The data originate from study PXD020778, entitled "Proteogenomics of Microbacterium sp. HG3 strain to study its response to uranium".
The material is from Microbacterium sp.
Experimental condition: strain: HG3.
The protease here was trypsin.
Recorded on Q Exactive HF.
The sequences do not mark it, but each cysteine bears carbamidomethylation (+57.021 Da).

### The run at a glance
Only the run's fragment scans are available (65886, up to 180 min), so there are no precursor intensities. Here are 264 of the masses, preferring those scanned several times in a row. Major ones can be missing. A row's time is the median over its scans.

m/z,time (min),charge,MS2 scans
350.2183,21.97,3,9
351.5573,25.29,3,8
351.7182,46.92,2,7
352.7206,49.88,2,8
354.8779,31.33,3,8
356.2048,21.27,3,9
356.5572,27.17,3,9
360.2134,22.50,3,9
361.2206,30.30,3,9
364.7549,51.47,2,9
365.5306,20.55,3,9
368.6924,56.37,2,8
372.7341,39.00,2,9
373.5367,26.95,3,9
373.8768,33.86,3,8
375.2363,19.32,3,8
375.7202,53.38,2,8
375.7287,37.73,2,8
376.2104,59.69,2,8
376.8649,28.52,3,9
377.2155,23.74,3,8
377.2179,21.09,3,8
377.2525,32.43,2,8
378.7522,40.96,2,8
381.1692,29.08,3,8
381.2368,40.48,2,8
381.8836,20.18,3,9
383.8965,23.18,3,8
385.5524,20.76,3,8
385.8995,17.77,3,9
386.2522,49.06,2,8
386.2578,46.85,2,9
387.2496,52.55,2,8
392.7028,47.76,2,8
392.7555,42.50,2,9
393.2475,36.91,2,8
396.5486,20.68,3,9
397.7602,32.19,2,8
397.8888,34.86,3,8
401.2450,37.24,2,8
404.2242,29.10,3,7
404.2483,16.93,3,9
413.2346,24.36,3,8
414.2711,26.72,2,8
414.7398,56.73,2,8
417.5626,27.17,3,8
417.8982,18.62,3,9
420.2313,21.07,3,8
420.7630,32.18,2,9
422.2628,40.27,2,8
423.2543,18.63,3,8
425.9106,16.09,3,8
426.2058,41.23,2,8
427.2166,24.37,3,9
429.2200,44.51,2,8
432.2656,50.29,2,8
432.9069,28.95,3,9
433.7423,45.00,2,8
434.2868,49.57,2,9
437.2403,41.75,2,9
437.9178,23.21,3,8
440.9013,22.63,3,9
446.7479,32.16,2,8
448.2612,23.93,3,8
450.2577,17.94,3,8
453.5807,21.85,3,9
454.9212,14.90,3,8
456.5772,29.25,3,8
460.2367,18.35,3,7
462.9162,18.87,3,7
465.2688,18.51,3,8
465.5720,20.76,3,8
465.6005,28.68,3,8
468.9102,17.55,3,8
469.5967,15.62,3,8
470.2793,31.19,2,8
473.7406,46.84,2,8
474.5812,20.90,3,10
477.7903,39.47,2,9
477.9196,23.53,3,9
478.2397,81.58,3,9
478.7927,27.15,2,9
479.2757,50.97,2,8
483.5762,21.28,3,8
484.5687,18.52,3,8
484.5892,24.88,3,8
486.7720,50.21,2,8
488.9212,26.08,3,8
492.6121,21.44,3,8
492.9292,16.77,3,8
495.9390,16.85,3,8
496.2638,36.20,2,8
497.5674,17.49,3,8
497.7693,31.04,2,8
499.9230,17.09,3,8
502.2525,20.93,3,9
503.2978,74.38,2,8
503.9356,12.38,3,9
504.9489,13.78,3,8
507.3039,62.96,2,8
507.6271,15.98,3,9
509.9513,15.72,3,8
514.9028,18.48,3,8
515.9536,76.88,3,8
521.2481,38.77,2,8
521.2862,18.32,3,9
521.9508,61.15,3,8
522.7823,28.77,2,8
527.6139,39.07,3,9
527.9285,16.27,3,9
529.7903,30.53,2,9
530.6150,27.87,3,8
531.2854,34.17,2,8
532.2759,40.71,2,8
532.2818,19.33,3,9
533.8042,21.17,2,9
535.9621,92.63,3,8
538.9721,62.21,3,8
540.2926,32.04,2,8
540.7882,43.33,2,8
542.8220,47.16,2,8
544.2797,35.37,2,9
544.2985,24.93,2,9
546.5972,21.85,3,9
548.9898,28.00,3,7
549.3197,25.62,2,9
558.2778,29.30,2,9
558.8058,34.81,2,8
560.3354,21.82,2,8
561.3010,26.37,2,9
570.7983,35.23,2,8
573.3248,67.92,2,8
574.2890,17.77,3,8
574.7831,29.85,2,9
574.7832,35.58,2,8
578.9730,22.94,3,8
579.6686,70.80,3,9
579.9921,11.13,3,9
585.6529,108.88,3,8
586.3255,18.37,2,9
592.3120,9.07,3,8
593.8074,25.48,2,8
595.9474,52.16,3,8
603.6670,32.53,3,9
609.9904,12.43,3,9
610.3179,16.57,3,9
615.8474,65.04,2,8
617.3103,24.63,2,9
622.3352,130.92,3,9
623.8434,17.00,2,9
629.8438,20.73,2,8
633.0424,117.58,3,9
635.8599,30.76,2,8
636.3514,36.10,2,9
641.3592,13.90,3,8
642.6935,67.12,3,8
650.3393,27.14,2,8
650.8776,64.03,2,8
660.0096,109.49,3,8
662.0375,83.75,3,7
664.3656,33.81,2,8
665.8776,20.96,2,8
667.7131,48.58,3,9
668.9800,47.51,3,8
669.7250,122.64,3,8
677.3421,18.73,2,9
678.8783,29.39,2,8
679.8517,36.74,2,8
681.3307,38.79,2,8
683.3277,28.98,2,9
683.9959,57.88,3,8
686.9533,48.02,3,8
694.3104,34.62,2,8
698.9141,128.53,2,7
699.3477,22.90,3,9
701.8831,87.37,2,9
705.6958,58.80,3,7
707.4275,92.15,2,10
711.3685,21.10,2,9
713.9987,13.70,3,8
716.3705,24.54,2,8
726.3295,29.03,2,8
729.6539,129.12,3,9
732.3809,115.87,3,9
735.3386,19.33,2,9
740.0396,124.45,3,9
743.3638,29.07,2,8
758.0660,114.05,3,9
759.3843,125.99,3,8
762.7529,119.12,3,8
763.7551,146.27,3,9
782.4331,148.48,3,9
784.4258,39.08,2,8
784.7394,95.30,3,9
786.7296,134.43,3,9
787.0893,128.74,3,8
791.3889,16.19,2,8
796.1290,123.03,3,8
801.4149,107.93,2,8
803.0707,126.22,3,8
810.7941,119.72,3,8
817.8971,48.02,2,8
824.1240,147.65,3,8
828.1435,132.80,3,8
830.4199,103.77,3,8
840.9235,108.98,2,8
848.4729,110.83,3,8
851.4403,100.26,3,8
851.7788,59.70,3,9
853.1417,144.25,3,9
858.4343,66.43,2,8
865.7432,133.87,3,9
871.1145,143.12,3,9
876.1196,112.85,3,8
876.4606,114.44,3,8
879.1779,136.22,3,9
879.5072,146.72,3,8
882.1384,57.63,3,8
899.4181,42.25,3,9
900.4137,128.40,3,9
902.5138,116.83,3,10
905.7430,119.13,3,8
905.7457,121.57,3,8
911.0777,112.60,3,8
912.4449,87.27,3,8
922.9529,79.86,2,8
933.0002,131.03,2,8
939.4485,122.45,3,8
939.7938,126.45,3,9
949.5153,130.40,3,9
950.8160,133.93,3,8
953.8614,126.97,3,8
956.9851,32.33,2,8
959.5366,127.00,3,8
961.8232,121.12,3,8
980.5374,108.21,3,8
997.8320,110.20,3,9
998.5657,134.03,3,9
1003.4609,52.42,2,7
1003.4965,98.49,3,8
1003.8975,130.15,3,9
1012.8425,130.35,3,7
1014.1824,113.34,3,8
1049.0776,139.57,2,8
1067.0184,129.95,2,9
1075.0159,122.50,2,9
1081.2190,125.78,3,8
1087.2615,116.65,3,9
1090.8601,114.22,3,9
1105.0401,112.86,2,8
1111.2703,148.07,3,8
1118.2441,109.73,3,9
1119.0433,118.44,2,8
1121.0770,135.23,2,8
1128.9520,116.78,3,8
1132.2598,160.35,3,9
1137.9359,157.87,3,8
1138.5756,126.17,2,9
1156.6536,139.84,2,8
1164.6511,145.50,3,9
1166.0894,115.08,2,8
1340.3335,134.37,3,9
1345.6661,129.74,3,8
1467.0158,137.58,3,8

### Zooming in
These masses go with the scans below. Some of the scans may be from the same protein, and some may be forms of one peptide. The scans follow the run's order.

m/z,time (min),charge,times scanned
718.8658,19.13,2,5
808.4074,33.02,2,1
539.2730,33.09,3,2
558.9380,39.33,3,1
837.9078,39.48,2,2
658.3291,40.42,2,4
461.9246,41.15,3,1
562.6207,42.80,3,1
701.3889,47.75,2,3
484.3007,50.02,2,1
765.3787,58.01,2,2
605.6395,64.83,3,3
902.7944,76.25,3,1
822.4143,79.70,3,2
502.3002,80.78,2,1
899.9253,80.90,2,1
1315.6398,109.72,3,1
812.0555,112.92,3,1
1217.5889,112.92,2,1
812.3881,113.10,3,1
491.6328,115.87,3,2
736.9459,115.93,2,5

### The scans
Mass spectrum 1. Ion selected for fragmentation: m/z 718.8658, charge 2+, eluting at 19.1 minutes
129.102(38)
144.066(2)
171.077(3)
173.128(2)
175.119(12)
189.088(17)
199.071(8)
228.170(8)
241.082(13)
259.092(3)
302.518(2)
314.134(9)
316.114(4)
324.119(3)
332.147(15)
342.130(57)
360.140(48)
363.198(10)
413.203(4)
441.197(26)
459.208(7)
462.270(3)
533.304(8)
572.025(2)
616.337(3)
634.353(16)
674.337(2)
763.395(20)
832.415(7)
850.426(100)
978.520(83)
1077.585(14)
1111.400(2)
Putative peptide: (+42.01)-TDTVKSETAVSTR (very strong, 99%)
Peak identities: 850.426 y(8), 978.520 y(9), 342.130 b(3)-H2O, 360.140 b(3), 441.197 b(4)-H2O, 763.395 y(7), 189.088 internal-ST, 634.353 y(6), 332.147 a(3), 1077.585 y(10), 241.082 b(2)-H2O, 175.119 y(1), 363.198 y(3), 228.170 internal-VK, 533.304 y(5), 459.208 b(4), 832.415 y(8)-H2O, 259.092 b(2), 171.077 internal-ST-H2O, 616.337 y(6)-H2O, 462.270 y(4), 674.337 b(6), 144.066 b(1)

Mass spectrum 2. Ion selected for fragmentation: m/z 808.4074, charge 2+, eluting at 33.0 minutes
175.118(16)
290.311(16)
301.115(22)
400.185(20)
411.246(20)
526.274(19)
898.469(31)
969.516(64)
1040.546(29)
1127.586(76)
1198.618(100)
Putative peptide: GSSSVASAASATIDHVR (very strong, 99%)
Peak identities: 1198.618 y(12), 1127.586 y(11), 969.516 y(9), 898.469 y(8), 1040.546 y(10), 301.115 b(4)-H2O, 400.185 b(5)-H2O, 411.246 y(3), 526.274 y(4), 175.118 y(1)

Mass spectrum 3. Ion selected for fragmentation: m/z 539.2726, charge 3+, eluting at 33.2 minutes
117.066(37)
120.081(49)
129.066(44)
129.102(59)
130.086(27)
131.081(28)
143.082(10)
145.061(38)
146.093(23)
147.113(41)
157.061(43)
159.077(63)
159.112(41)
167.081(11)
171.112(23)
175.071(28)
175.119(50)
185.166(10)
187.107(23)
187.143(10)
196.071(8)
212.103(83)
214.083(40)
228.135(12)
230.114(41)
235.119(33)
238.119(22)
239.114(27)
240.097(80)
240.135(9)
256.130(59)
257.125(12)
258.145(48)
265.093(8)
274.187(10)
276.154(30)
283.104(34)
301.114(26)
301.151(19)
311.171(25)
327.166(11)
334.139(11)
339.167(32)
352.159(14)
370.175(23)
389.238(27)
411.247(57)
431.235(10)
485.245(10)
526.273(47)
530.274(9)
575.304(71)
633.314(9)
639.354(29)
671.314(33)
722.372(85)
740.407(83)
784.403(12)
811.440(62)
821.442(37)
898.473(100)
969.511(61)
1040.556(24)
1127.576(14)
The same neutral mass as scan 2, in a different charge state and at about the same time. The peaks in common include scan 2's y(1), y(3), y(4), y(8), y(9), y(10) and y(11).
Putative peptide: GSSSVASAASATIDHVR (very strong, 99%)
Peak identities: 898.473 y(8), 740.407 y(6), 212.103 internal-ASA-H2O, 811.440 y(7), 969.511 y(9), 411.247 y(3), 175.119 y(1), 258.145 internal-SVA, 526.273 y(4), 230.114 internal-ASA, 214.083 b(3)-H2O, 145.061 b(2), 117.066 a(2), 639.354 y(5), 301.114 b(4)-H2O, 1040.556 y(10), 301.151 internal-ASAA, 1127.576 y(11), 352.159 internal-DHV, 274.187 y(2), 240.135 internal-SVA-H2O

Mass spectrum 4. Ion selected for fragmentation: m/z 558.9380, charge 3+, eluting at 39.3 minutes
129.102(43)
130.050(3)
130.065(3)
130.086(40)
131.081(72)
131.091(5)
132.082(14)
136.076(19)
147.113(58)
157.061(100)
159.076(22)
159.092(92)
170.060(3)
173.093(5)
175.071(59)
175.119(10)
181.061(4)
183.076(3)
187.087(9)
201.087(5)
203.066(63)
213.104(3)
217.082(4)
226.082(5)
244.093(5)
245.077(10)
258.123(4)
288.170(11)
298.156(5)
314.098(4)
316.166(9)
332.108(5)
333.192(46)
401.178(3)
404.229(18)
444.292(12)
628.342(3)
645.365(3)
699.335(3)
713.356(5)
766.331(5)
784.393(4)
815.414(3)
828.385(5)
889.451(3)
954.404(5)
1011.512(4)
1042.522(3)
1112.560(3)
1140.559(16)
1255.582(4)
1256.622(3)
Putative peptide: SDENLAREDQLAWK (strong, 90%)
Peak identities: 159.092 Imm-W, 203.066 b(2), 175.071 a(2), 147.113 y(1), 333.192 y(2), 129.102 y(1)-H2O, 130.086 y(1)-NH3, 404.229 y(3), 245.077 internal-DE, 316.166 y(2)-NH3, 244.093 internal-EN, 332.108 b(3), 226.082 internal-EN-H2O, 131.091 y(1)-NH3 13C, 314.098 b(3)-H2O, 258.123 internal-AW, 217.082 internal-DE-CO, 645.365 y(5), 401.178 internal-RED, 628.342 y(5)-NH3

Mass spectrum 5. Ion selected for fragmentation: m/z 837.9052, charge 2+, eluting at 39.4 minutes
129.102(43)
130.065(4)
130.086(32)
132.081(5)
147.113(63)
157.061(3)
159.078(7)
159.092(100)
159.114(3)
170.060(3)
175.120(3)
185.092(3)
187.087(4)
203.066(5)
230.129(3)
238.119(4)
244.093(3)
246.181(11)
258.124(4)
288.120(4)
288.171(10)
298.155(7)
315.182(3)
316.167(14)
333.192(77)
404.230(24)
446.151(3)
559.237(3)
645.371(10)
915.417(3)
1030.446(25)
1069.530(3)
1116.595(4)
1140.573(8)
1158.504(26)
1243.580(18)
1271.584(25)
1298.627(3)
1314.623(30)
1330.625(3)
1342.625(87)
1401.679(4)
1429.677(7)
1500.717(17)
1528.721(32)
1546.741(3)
Same neutral mass as scan 4, at another charge and at about the same time. The peaks in common include scan 4's b(2), y(1), y(2), y(3) and y(5).
Putative peptide: SDENLAREDQLAWK (very strong, 99%)
Peak identities: 159.092 Imm-W, 1342.625 b(12), 333.192 y(2), 147.113 y(1), 129.102 y(1)-H2O, 130.086 y(1)-NH3, 1314.623 a(12), 1158.504 b(10), 1030.446 b(9), 1271.584 b(11), 404.230 y(3), 316.167 y(2)-NH3, 645.371 y(5), 203.066 b(2), 258.124 internal-AW, 559.237 b(5), 915.417 b(8), 315.182 y(2)-H2O, 446.151 b(4), 244.093 internal-EN, 230.129 internal-AW-CO

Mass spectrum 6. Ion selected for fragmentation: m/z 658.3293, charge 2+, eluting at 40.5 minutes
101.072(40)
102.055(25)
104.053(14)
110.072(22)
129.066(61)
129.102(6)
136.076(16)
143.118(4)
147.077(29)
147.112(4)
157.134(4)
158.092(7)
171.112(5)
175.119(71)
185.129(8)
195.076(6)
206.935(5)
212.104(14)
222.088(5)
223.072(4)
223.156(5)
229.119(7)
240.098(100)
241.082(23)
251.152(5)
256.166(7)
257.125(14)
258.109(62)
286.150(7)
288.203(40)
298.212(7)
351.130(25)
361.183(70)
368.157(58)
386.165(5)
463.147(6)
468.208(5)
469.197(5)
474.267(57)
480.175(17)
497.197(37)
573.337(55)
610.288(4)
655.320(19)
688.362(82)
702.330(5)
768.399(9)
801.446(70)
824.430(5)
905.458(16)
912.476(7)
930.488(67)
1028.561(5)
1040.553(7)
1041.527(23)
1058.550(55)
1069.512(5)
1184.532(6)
Putative peptide: EQQELDVIGER (very strong, 99%)
Peak identities: 240.098 b(2)-H2O, 688.362 y(6), 175.119 y(1), 801.446 y(7), 361.183 y(3), 930.488 y(8), 258.109 b(2), 368.157 b(3)-H2O, 474.267 y(4), 573.337 y(5), 1058.550 y(9), 101.072 Imm-Q, 497.197 b(4)-H2O, 102.055 a(1), 1041.527 y(9)-NH3, 241.082 b(2)-NH3, 257.125 internal-QQ, 912.476 y(8)-H2O, 286.150 y(2)-H2O, 158.092 y(1)-NH3, 229.119 internal-LD, 386.165 b(3), 171.112 internal-IG, 610.288 b(5)-H2O, 143.118 internal-IG-CO

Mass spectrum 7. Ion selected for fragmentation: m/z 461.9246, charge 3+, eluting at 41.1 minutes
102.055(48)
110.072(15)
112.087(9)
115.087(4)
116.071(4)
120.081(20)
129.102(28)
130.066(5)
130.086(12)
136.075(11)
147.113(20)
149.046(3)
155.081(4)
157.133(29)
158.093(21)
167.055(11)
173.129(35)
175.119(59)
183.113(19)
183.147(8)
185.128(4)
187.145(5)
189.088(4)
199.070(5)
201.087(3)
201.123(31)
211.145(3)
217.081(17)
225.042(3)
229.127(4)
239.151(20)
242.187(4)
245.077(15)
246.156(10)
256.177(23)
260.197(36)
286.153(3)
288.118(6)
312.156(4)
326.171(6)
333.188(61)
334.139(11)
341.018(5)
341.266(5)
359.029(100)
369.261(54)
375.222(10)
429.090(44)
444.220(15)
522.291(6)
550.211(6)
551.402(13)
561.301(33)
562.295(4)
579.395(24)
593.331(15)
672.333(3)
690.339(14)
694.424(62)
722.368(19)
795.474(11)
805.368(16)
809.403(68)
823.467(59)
Putative peptide: VRIPLDEVESAR (very strong, 99%)
Peak identities: 694.424 b(6), 333.188 y(3), 175.119 y(1), 823.467 b(7), 369.261 b(3), 102.055 Imm-E, 561.301 y(5), 579.395 b(5), 256.177 b(2), 158.093 y(1)-NH3, 239.151 b(2)-NH3, 805.368 y(7), 444.220 y(4)-H2O, 690.339 y(6), 551.402 a(5), 795.474 a(7), 246.156 y(2), 112.087 Imm-R-NH3, 288.118 internal-ESA, 326.171 internal-PLD, 341.266 a(3), 229.127 y(2)-NH3, 672.333 y(6)-H2O

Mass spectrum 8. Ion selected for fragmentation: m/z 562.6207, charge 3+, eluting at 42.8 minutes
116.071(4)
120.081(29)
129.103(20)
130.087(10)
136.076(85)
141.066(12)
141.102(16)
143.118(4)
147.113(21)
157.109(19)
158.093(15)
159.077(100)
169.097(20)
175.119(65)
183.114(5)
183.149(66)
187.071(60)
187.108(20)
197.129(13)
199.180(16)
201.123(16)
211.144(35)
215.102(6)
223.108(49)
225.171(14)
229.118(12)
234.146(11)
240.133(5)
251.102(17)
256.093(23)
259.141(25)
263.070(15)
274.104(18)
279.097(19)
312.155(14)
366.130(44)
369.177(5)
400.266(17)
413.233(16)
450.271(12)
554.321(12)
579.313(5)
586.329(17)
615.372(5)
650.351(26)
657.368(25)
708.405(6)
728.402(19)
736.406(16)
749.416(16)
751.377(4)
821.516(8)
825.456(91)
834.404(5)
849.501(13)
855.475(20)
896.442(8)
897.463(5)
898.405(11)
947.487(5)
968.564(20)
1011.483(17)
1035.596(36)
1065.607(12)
Putative peptide: DASYDVPLPAAGEPKR (very strong, 99%)
Peak identities: 159.077 a(2), 825.456 y(8), 136.076 Imm-Y, 183.149 internal-PL-CO, 175.119 y(1), 187.071 b(2), 223.108 internal-SY-CO, 366.130 internal-SYD, 1035.596 y(10), 211.144 internal-PL, 657.368 y(6), 256.093 b(3)-H2O, 169.097 internal-PA, 187.108 internal-DV-CO, 279.097 internal-YD, 157.109 y(1)-H2O, 728.402 y(7), 274.104 b(3), 251.102 internal-SY, 586.329 y(5), 1011.483 b(10)-H2O, 400.266 y(3), 141.102 internal-PA-CO, 413.233 y(8)^2+, 158.093 y(1)-NH3, 312.155 internal-DVP, 197.129 internal-VP, 450.271 internal-PLPAA, 215.102 internal-DV, 240.133 internal-PAA

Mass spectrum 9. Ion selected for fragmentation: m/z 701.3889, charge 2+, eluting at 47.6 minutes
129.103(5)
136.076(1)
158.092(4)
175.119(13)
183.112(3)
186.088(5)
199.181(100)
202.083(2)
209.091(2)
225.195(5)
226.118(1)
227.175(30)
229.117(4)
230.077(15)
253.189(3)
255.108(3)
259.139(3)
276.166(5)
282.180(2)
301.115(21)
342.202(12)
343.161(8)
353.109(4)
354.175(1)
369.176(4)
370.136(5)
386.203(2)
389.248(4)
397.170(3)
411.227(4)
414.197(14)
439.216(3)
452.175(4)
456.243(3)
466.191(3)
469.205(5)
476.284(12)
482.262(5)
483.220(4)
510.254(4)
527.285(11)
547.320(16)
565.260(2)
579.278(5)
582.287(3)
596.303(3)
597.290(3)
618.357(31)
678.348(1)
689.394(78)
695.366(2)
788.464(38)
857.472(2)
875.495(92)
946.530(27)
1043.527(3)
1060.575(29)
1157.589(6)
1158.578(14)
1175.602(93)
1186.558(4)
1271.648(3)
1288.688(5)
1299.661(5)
Putative peptide: IIDNASVAAASLTR (very strong, 99%)
Peak identities: 199.181 a(2), 1175.602 y(12), 875.495 y(9), 689.394 y(7), 788.464 y(8), 618.357 y(6), 227.175 b(2), 1060.575 y(11), 946.530 y(10), 301.115 internal-DNA, 547.320 y(5), 230.077 internal-DN, 1158.578 y(12)-NH3, 414.197 internal-IDNA, 175.119 y(1), 476.284 y(4), 342.202 b(3), 527.285 b(5), 343.161 internal-IDN, 1157.589 y(12)-H2O, 276.166 y(2), 1288.688 y(13), 186.088 internal-NA, 510.254 b(5)-NH3, 229.117 internal-ID, 389.248 y(3), 158.092 y(1)-NH3, 596.303 b(6)-H2O, 259.139 y(2)-NH3, 456.243 b(4), 597.290 b(6)-NH3, 439.216 b(4)-NH3, 1271.648 y(13)-NH3, 695.366 b(7)-H2O, 202.083 internal-DN-CO

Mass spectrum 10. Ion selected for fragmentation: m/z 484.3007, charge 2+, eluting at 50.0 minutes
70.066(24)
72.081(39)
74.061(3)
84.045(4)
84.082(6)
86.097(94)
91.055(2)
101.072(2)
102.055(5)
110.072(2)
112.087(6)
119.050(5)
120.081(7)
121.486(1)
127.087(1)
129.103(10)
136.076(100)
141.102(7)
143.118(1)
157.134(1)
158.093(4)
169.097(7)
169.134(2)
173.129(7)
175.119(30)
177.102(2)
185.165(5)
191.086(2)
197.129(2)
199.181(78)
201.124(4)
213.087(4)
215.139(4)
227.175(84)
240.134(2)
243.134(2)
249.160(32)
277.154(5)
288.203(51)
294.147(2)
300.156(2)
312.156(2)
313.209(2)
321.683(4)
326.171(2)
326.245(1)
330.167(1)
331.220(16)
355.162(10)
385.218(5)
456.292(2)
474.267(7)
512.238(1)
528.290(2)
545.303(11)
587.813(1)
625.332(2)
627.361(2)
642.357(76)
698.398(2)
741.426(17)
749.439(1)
Putative peptide: LIVEQPLR (moderate, 75%)
Peak identities: 86.097 Imm-L/I, 227.175 b(2), 199.181 a(2), 642.357 y(5), 288.203 y(2), 72.081 Imm-V, 175.119 y(1), 70.066 Imm-P, 741.426 y(6), 355.162 internal-EQP, 112.087 Imm-R-NH3, 102.055 Imm-E, 321.683 y(5)^2+, 158.093 y(1)-NH3, 84.045 Imm-E-H2O, 625.332 y(5)-NH3, 101.072 Imm-Q, 326.245 b(3)

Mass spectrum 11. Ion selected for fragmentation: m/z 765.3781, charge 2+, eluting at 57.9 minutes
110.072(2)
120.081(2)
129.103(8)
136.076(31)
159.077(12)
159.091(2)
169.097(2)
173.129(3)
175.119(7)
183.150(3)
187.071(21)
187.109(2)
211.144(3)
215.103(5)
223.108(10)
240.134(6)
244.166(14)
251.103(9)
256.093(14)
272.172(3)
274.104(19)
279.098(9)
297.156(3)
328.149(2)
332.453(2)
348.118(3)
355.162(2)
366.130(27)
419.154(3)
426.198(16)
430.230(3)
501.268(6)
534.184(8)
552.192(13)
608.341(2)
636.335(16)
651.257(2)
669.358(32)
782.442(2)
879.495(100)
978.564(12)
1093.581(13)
Compared with scan 8, this peptide measures about 156.10 Da lighter. Shared peaks include that scan's b(2) and b(3). Shifted by that mass: that scan's y(3) to 244.166 (y(2) here), y(5) to 430.230 (y(4) here), y(6) to 501.268 (y(5) here), y(8) to 669.358 (y(7) here), y(10) to 879.495 (y(9) here).
Putative peptide: DASYDVPLPAAGEPK (very strong, 99%)
Peak identities: 879.495 y(9), 669.358 y(7), 136.076 Imm-Y, 366.130 internal-SYD, 187.071 b(2), 274.104 b(3), 426.198 internal-PAAGE, 256.093 b(3)-H2O, 244.166 y(2), 552.192 b(5), 1093.581 y(11), 159.077 a(2), 978.564 y(10), 223.108 internal-SY-CO, 279.098 internal-YD, 251.103 internal-SY, 129.103 y(1)-H2O, 534.184 b(5)-H2O, 501.268 y(5), 240.134 internal-PAA, 215.103 internal-DV, 419.154 b(4)-H2O, 430.230 y(4), 348.118 internal-SYD-H2O, 183.150 internal-PL-CO, 297.156 internal-PAAG, 211.144 internal-PL, 651.257 b(6), 782.442 y(8), 187.109 internal-DV-CO, 169.097 internal-PA, 355.162 internal-AGEP

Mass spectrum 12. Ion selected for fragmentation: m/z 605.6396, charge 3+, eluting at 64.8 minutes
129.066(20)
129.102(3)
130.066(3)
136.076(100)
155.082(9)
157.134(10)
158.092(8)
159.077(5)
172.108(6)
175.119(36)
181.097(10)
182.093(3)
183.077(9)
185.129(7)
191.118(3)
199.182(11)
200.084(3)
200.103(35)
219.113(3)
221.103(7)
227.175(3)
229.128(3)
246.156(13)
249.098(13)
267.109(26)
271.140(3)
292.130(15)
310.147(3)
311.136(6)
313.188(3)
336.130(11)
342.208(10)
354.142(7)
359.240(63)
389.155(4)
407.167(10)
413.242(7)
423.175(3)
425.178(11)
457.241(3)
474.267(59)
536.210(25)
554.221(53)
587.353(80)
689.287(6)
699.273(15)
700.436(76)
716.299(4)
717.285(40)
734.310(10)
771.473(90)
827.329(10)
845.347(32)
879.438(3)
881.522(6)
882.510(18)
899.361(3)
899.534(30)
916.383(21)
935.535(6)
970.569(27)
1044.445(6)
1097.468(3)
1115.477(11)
Putative peptide: EHSAEYQAQALIDLAR (very strong, 99%)
Peak identities: 136.076 Imm-Y, 771.473 y(7), 587.353 y(5), 700.436 y(6), 359.240 y(3), 474.267 y(4), 554.221 b(5), 717.285 b(6), 175.119 y(1), 200.103 internal-QA, 845.347 b(7), 899.534 y(8), 970.569 y(9), 267.109 b(2), 536.210 b(5)-H2O, 916.383 b(8), 882.510 y(8)-NH3, 699.273 b(6)-H2O, 292.130 internal-YQ, 249.098 b(2)-H2O, 246.156 y(2), 336.130 b(3)-H2O, 1115.477 b(10), 199.182 internal-LI-CO, 425.178 b(4), 827.329 b(7)-H2O, 407.167 b(4)-H2O, 157.134 internal-AL-CO, 158.092 y(1)-NH3, 354.142 b(3), 413.242 internal-ALID, 185.129 internal-AL, 172.108 internal-QA-CO, 1044.445 b(9), 881.522 y(8)-H2O, 689.287 a(6), 159.077 internal-SA, 899.361 b(8)-NH3, 271.140 internal-AQA, 229.128 y(2)-NH3, 423.175 b(7)^2+, 227.175 internal-LI, 457.241 y(4)-NH3, 1097.468 b(10)-H2O, 313.188 internal-QAL

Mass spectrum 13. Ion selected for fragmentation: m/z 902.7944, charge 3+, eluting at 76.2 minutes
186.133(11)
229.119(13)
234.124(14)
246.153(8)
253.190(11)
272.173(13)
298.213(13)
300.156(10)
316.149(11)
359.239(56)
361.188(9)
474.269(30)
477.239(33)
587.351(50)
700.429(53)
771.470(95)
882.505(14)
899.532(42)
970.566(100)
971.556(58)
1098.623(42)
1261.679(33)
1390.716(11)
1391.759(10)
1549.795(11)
Relative to scan 12, this peptide measures about 891.46 Da heavier. Shared peaks include that scan's y(2), y(3), y(4), y(5), y(6), y(7), y(8) and y(9).
Putative peptide: AILDSYTKEHSAEYQAQALIDLAR (very strong, 99%)
Peak identities: 970.566 y(9), 771.470 y(7), 359.239 y(3), 700.429 y(6), 587.351 y(5), 899.532 y(8), 1098.623 y(10), 1261.679 y(11), 474.269 y(4), 882.505 y(8)-NH3, 229.119 internal-LD, 298.213 b(3), 1390.716 y(12), 316.149 internal-LDS, 300.156 internal-DLA, 246.153 y(2)

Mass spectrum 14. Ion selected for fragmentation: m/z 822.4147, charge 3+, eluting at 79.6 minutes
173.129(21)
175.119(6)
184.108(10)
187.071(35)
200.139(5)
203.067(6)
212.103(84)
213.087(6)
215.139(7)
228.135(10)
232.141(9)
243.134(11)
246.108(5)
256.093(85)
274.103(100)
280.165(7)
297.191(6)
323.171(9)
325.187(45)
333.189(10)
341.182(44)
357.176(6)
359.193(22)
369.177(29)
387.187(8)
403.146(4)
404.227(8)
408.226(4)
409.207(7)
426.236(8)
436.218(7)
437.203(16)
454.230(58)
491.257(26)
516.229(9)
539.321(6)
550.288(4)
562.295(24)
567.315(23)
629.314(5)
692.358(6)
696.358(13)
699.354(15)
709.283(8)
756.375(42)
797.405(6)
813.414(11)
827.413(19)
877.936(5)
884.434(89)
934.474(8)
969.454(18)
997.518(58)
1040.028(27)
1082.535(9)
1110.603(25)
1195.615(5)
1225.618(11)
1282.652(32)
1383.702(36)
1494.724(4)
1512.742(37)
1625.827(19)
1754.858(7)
Putative peptide: ADSIPNLEIETGDILGAGHASATGR (very strong, 99%)
Peak identities: 274.103 b(3), 884.434 y(10), 256.093 b(3)-H2O, 212.103 internal-PN, 454.230 internal-PNLE, 997.518 y(11), 325.187 internal-IPN, 756.375 y(8), 1512.742 y(16), 1383.702 y(15), 187.071 b(2), 1282.652 y(14), 369.177 b(4)-H2O, 1040.028 y(21)^2+, 491.257 y(5), 1110.603 y(12), 562.295 y(6), 567.315 internal-PNLEI, 359.193 a(4), 1625.827 y(17), 827.413 y(9), 699.354 y(7), 696.358 internal-PNLEIE, 813.414 y(17)^2+, 1225.618 y(13), 243.134 internal-LE, 228.135 internal-NL, 333.189 y(3), 184.108 internal-PN-CO, 232.141 y(2), 1082.535 b(10), 404.227 y(4), 934.474 y(19)^2+, 387.187 b(4), 215.139 internal-LE-CO, 1754.858 y(18), 203.067 internal-DS, 175.119 y(1), 357.176 internal-NLE, 692.358 y(15)^2+, 200.139 internal-NL-CO, 877.936 y(18)^2+, 246.108 a(3), 1494.724 y(16)-H2O, 403.146 internal-ETGD

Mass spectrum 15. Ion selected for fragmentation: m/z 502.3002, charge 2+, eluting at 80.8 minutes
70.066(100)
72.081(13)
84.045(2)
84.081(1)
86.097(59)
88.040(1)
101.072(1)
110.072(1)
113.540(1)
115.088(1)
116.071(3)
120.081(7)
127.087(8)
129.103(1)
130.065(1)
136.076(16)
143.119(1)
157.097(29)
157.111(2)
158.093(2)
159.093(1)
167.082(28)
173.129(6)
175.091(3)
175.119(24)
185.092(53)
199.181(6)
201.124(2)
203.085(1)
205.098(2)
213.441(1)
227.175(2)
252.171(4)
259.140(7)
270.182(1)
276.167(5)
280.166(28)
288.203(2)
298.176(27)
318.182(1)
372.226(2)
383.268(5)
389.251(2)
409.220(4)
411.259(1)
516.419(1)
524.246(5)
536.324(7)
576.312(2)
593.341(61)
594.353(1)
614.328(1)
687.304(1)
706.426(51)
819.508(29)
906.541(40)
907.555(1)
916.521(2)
Putative peptide: PSIIGFLTR (strong, 90%); or SPLASLFLR (very weak, 5%)
Different peptides fit this precursor.
Peak identities for the leading candidate: 70.066 Imm-P, 593.341 y(5), 86.097 Imm-L/I, 185.092 b(2), 706.426 y(6), 906.541 y(8), 157.097 a(2), 819.508 y(7), 167.082 b(2)-H2O, 280.166 b(3)-H2O, 298.176 b(3), 175.119 y(1), 536.324 y(4), 259.140 y(2)-NH3, 120.081 Imm-F, 199.181 internal-II-CO, 173.129 internal-SI-CO, 383.268 a(4), 276.167 y(2), 201.124 internal-SI, 389.251 y(3), 576.312 y(5)-NH3, 372.226 y(3)-NH3, 205.098 internal-GF, 158.093 y(1)-NH3, 227.175 internal-II, 318.182 internal-IGF, 411.259 b(4), 270.182 a(3)

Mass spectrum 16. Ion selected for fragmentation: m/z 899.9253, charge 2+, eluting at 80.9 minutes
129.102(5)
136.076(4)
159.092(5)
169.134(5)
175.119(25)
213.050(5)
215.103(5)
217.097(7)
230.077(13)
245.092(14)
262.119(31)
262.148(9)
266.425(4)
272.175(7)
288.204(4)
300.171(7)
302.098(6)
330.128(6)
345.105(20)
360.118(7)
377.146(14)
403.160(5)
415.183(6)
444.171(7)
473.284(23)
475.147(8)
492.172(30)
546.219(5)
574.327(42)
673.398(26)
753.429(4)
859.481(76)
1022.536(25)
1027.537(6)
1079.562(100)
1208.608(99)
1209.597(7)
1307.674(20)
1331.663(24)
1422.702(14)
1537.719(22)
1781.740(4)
Putative peptide: FNDDVEGYWVTGQLR (very strong, 99%)
Peak identities: 1079.562 y(9), 1208.608 y(10), 859.481 y(7), 574.327 y(5), 262.119 b(2), 492.172 b(4), 673.398 y(6), 175.119 y(1), 1022.536 y(8), 473.284 y(4), 1537.719 y(13), 1307.674 y(11), 345.105 internal-NDD, 377.146 b(3), 1422.702 y(12), 245.092 b(2)-NH3, 230.077 internal-ND, 475.147 b(4)-NH3, 444.171 internal-NDDV, 360.118 b(3)-NH3, 330.128 internal-DDV, 215.103 internal-DV, 159.092 Imm-W, 288.204 y(2), 136.076 Imm-Y

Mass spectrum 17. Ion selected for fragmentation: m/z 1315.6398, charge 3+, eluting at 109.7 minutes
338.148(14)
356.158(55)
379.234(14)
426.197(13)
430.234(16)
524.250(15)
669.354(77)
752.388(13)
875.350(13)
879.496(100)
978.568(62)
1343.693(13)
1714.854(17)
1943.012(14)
Relative to scan 11, this peptide measures about 2415.16 Da heavier. The peaks in common include that scan's y(4), y(7), y(9) and y(10).
Putative peptide: GQTSPAPIYEGEDGVIAWMLDGKDASYDVPLPAAGEPK (weak, 60%)
Peak identities: 879.496 y(9), 669.354 y(7), 978.568 y(10), 356.158 b(4)-H2O, 1714.854 y(17), 430.234 y(4), 524.250 b(6)-H2O, 379.234 internal-PAPI, 1943.012 y(19), 426.197 internal-PAAGE, 752.388 b(8), 1343.693 y(13)

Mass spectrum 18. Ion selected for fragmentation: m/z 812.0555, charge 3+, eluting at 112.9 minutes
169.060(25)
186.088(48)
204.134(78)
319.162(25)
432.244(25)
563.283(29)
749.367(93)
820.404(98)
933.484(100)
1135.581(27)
Putative peptide: GQTSPAPIYEGEDGVIAWMLDGK (strong, 90%)
Peak identities: 933.484 y(8), 820.404 y(7), 749.367 y(6), 204.134 y(2), 186.088 b(2), 563.283 y(5), 169.060 b(2)-NH3, 319.162 y(3), 432.244 y(4)

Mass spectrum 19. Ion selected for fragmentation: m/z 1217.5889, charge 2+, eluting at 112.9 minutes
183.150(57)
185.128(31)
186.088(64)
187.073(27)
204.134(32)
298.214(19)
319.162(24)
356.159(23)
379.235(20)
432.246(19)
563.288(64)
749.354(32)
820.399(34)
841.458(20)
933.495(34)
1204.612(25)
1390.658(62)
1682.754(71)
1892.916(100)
The same neutral mass as scan 18, at another charge and at about the same time. Shared peaks include scan 18's b(2), y(2), y(3), y(4), y(5), y(6), y(7) and y(8).
Putative peptide: GQTSPAPIYEGEDGVIAWMLDGK (very strong, 99%)
Peak identities: 1892.916 y(17), 1682.754 y(15), 186.088 b(2), 563.288 y(5), 1390.658 y(13), 820.399 y(7), 933.495 y(8), 749.354 y(6), 204.134 y(2), 185.128 internal-IA, 187.073 internal-EG, 1204.612 y(11), 319.162 y(3), 356.159 b(4)-H2O, 379.235 internal-PAPI, 432.246 y(4)

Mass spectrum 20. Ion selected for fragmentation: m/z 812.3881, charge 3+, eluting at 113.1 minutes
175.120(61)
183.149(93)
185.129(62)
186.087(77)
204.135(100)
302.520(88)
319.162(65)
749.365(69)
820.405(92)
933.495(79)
Putative peptide: GQTSPAPIYEGEDGVIAWMLDGK via the M+1 peak (moderate, 80%); or GQ(+0.98)TSPAPIYEGEDGVIAWMLDGK (very weak, 10%)
A deamidated peptide is hard to tell from a heavier isotope of the unmodified one.
Peak identities for the leading candidate: 204.135 y(2), 820.405 y(7), 933.495 y(8), 186.087 b(2), 749.365 y(6), 319.162 y(3), 185.129 internal-IA

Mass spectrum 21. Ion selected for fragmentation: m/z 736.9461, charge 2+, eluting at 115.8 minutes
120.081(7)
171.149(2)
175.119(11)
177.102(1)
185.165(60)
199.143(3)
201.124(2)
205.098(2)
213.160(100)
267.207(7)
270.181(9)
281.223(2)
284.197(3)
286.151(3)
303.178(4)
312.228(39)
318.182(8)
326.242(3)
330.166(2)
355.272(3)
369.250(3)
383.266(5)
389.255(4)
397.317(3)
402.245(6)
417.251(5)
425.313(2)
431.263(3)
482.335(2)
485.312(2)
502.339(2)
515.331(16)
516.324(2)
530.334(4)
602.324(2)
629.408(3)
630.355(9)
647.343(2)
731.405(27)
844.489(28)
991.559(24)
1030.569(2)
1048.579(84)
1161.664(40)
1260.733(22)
Putative peptide: LVVLGFLTDIVQR (very strong, 99%)
Peak identities: 213.160 b(2), 1048.579 y(9), 185.165 a(2), 1161.664 y(10), 312.228 b(3), 844.489 y(7), 731.405 y(6), 991.559 y(8), 1260.733 y(11), 515.331 y(4), 175.119 y(1), 630.355 y(5), 270.181 internal-VLG, 318.182 internal-LGF, 120.081 Imm-F, 402.245 y(3), 417.251 internal-VLGF, 303.178 y(2), 431.263 internal-LGFL, 397.317 a(4), 369.250 internal-VVLG, 199.143 internal-VV, 286.151 y(2)-NH3, 629.408 b(6), 1030.569 y(9)-H2O, 171.149 internal-VV-CO, 425.313 b(4), 330.166 internal-LTD, 205.098 internal-GF, 482.335 b(5), 177.102 internal-GF-CO

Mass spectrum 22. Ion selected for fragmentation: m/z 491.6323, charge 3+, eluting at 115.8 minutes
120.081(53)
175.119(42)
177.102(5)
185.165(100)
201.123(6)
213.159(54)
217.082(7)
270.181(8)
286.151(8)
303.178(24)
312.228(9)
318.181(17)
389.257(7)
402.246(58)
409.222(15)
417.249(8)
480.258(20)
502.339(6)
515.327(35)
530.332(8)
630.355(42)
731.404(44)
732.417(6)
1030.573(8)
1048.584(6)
The same neutral mass as scan 21, at another charge and at about the same time. Recurring here: scan 21's b(3), y(1), y(2), y(3), y(4), y(5), y(6) and y(9).
Putative peptide: LVVLGFLTDIVQR (very strong, 99%)
Peak identities: 185.165 a(2), 402.246 y(3), 213.159 b(2), 120.081 Imm-F, 731.404 y(6), 175.119 y(1), 630.355 y(5), 515.327 y(4), 303.178 y(2), 318.181 internal-LGF, 312.228 b(3), 1030.573 y(9)-H2O, 286.151 y(2)-NH3, 417.249 internal-VLGF, 270.181 internal-VLG, 217.082 internal-TD, 1048.584 y(9)

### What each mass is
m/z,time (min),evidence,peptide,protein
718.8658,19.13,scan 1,(+42.01)-TDTVKSETAVSTR,-
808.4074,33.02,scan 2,GSSSVASAASATIDHVR,Malate dehydrogenase (A0ACD4B7D2)
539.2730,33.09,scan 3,GSSSVASAASATIDHVR,Malate dehydrogenase (A0ACD4B7D2)
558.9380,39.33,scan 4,SDENLAREDQLAWK,2-methylcitrate dehydratase (A0AAJ5VAD7)
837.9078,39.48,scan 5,SDENLAREDQLAWK,2-methylcitrate dehydratase (A0AAJ5VAD7)
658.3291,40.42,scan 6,EQQELDVIGER,-
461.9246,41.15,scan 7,VRIPLDEVESAR,-
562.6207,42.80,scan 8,DASYDVPLPAAGEPKR,2-methylcitrate dehydratase (A0AAJ5VAD7)
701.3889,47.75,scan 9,IIDNASVAAASLTR,2-methylcitrate dehydratase (A0AAJ5VAD7)
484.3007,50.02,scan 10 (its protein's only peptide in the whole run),LIVEQPLR (uncertain),"UDP-glucuronate decarboxylase (A0A4Y3QNZ0), if the peptide is right (rests on one peptide)"
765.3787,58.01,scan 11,DASYDVPLPAAGEPK,2-methylcitrate dehydratase (A0AAJ5VAD7)
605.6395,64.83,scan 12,EHSAEYQAQALIDLAR,2-methylcitrate dehydratase (A0AAJ5VAD7)
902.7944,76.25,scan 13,AILDSYTKEHSAEYQAQALIDLAR,2-methylcitrate dehydratase (A0AAJ5VAD7)
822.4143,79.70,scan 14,ADSIPNLEIETGDILGAGHASATGR,sufD
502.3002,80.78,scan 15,PSIIGFLTR,-
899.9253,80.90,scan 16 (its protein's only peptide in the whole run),FNDDVEGYWVTGQLR,SURF1-like protein (A0A2T7WHF2) (rests on one peptide)
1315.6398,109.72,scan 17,GQTSPAPIYEGEDGVIAWMLDGKDASYDVPLPAAGEPK (uncertain),"2-methylcitrate dehydratase (A0AAJ5VAD7), if the peptide is right"
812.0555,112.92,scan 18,GQTSPAPIYEGEDGVIAWMLDGK,2-methylcitrate dehydratase (A0AAJ5VAD7)
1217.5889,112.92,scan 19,GQTSPAPIYEGEDGVIAWMLDGK,2-methylcitrate dehydratase (A0AAJ5VAD7)
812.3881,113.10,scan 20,GQTSPAPIYEGEDGVIAWMLDGK via the M+1 peak (uncertain),2-methylcitrate dehydratase (A0AAJ5VAD7)
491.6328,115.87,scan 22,LVVLGFLTDIVQR,sufD
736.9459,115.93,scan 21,LVVLGFLTDIVQR,sufD

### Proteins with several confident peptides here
- Scans 4, 5, 8, 9, 11, 12, 13, 18, 19 and 20: 7 peptides of 2-methylcitrate dehydratase (PWF71_15145, A0AAJ5VAD7, Microbacterium maritypicum). These scans cover residues 12-25, 48-61 and 242-304 of its 508 residues. Scan 17 may belong here too.
- Scans 14, 21 and 22: 2 peptides of Fe-S cluster assembly protein SufD (sufD, A0AAJ6AR92, Microbacterium maritypicum). These scans cover residues 324-348 and 370-382 of its 405 residues.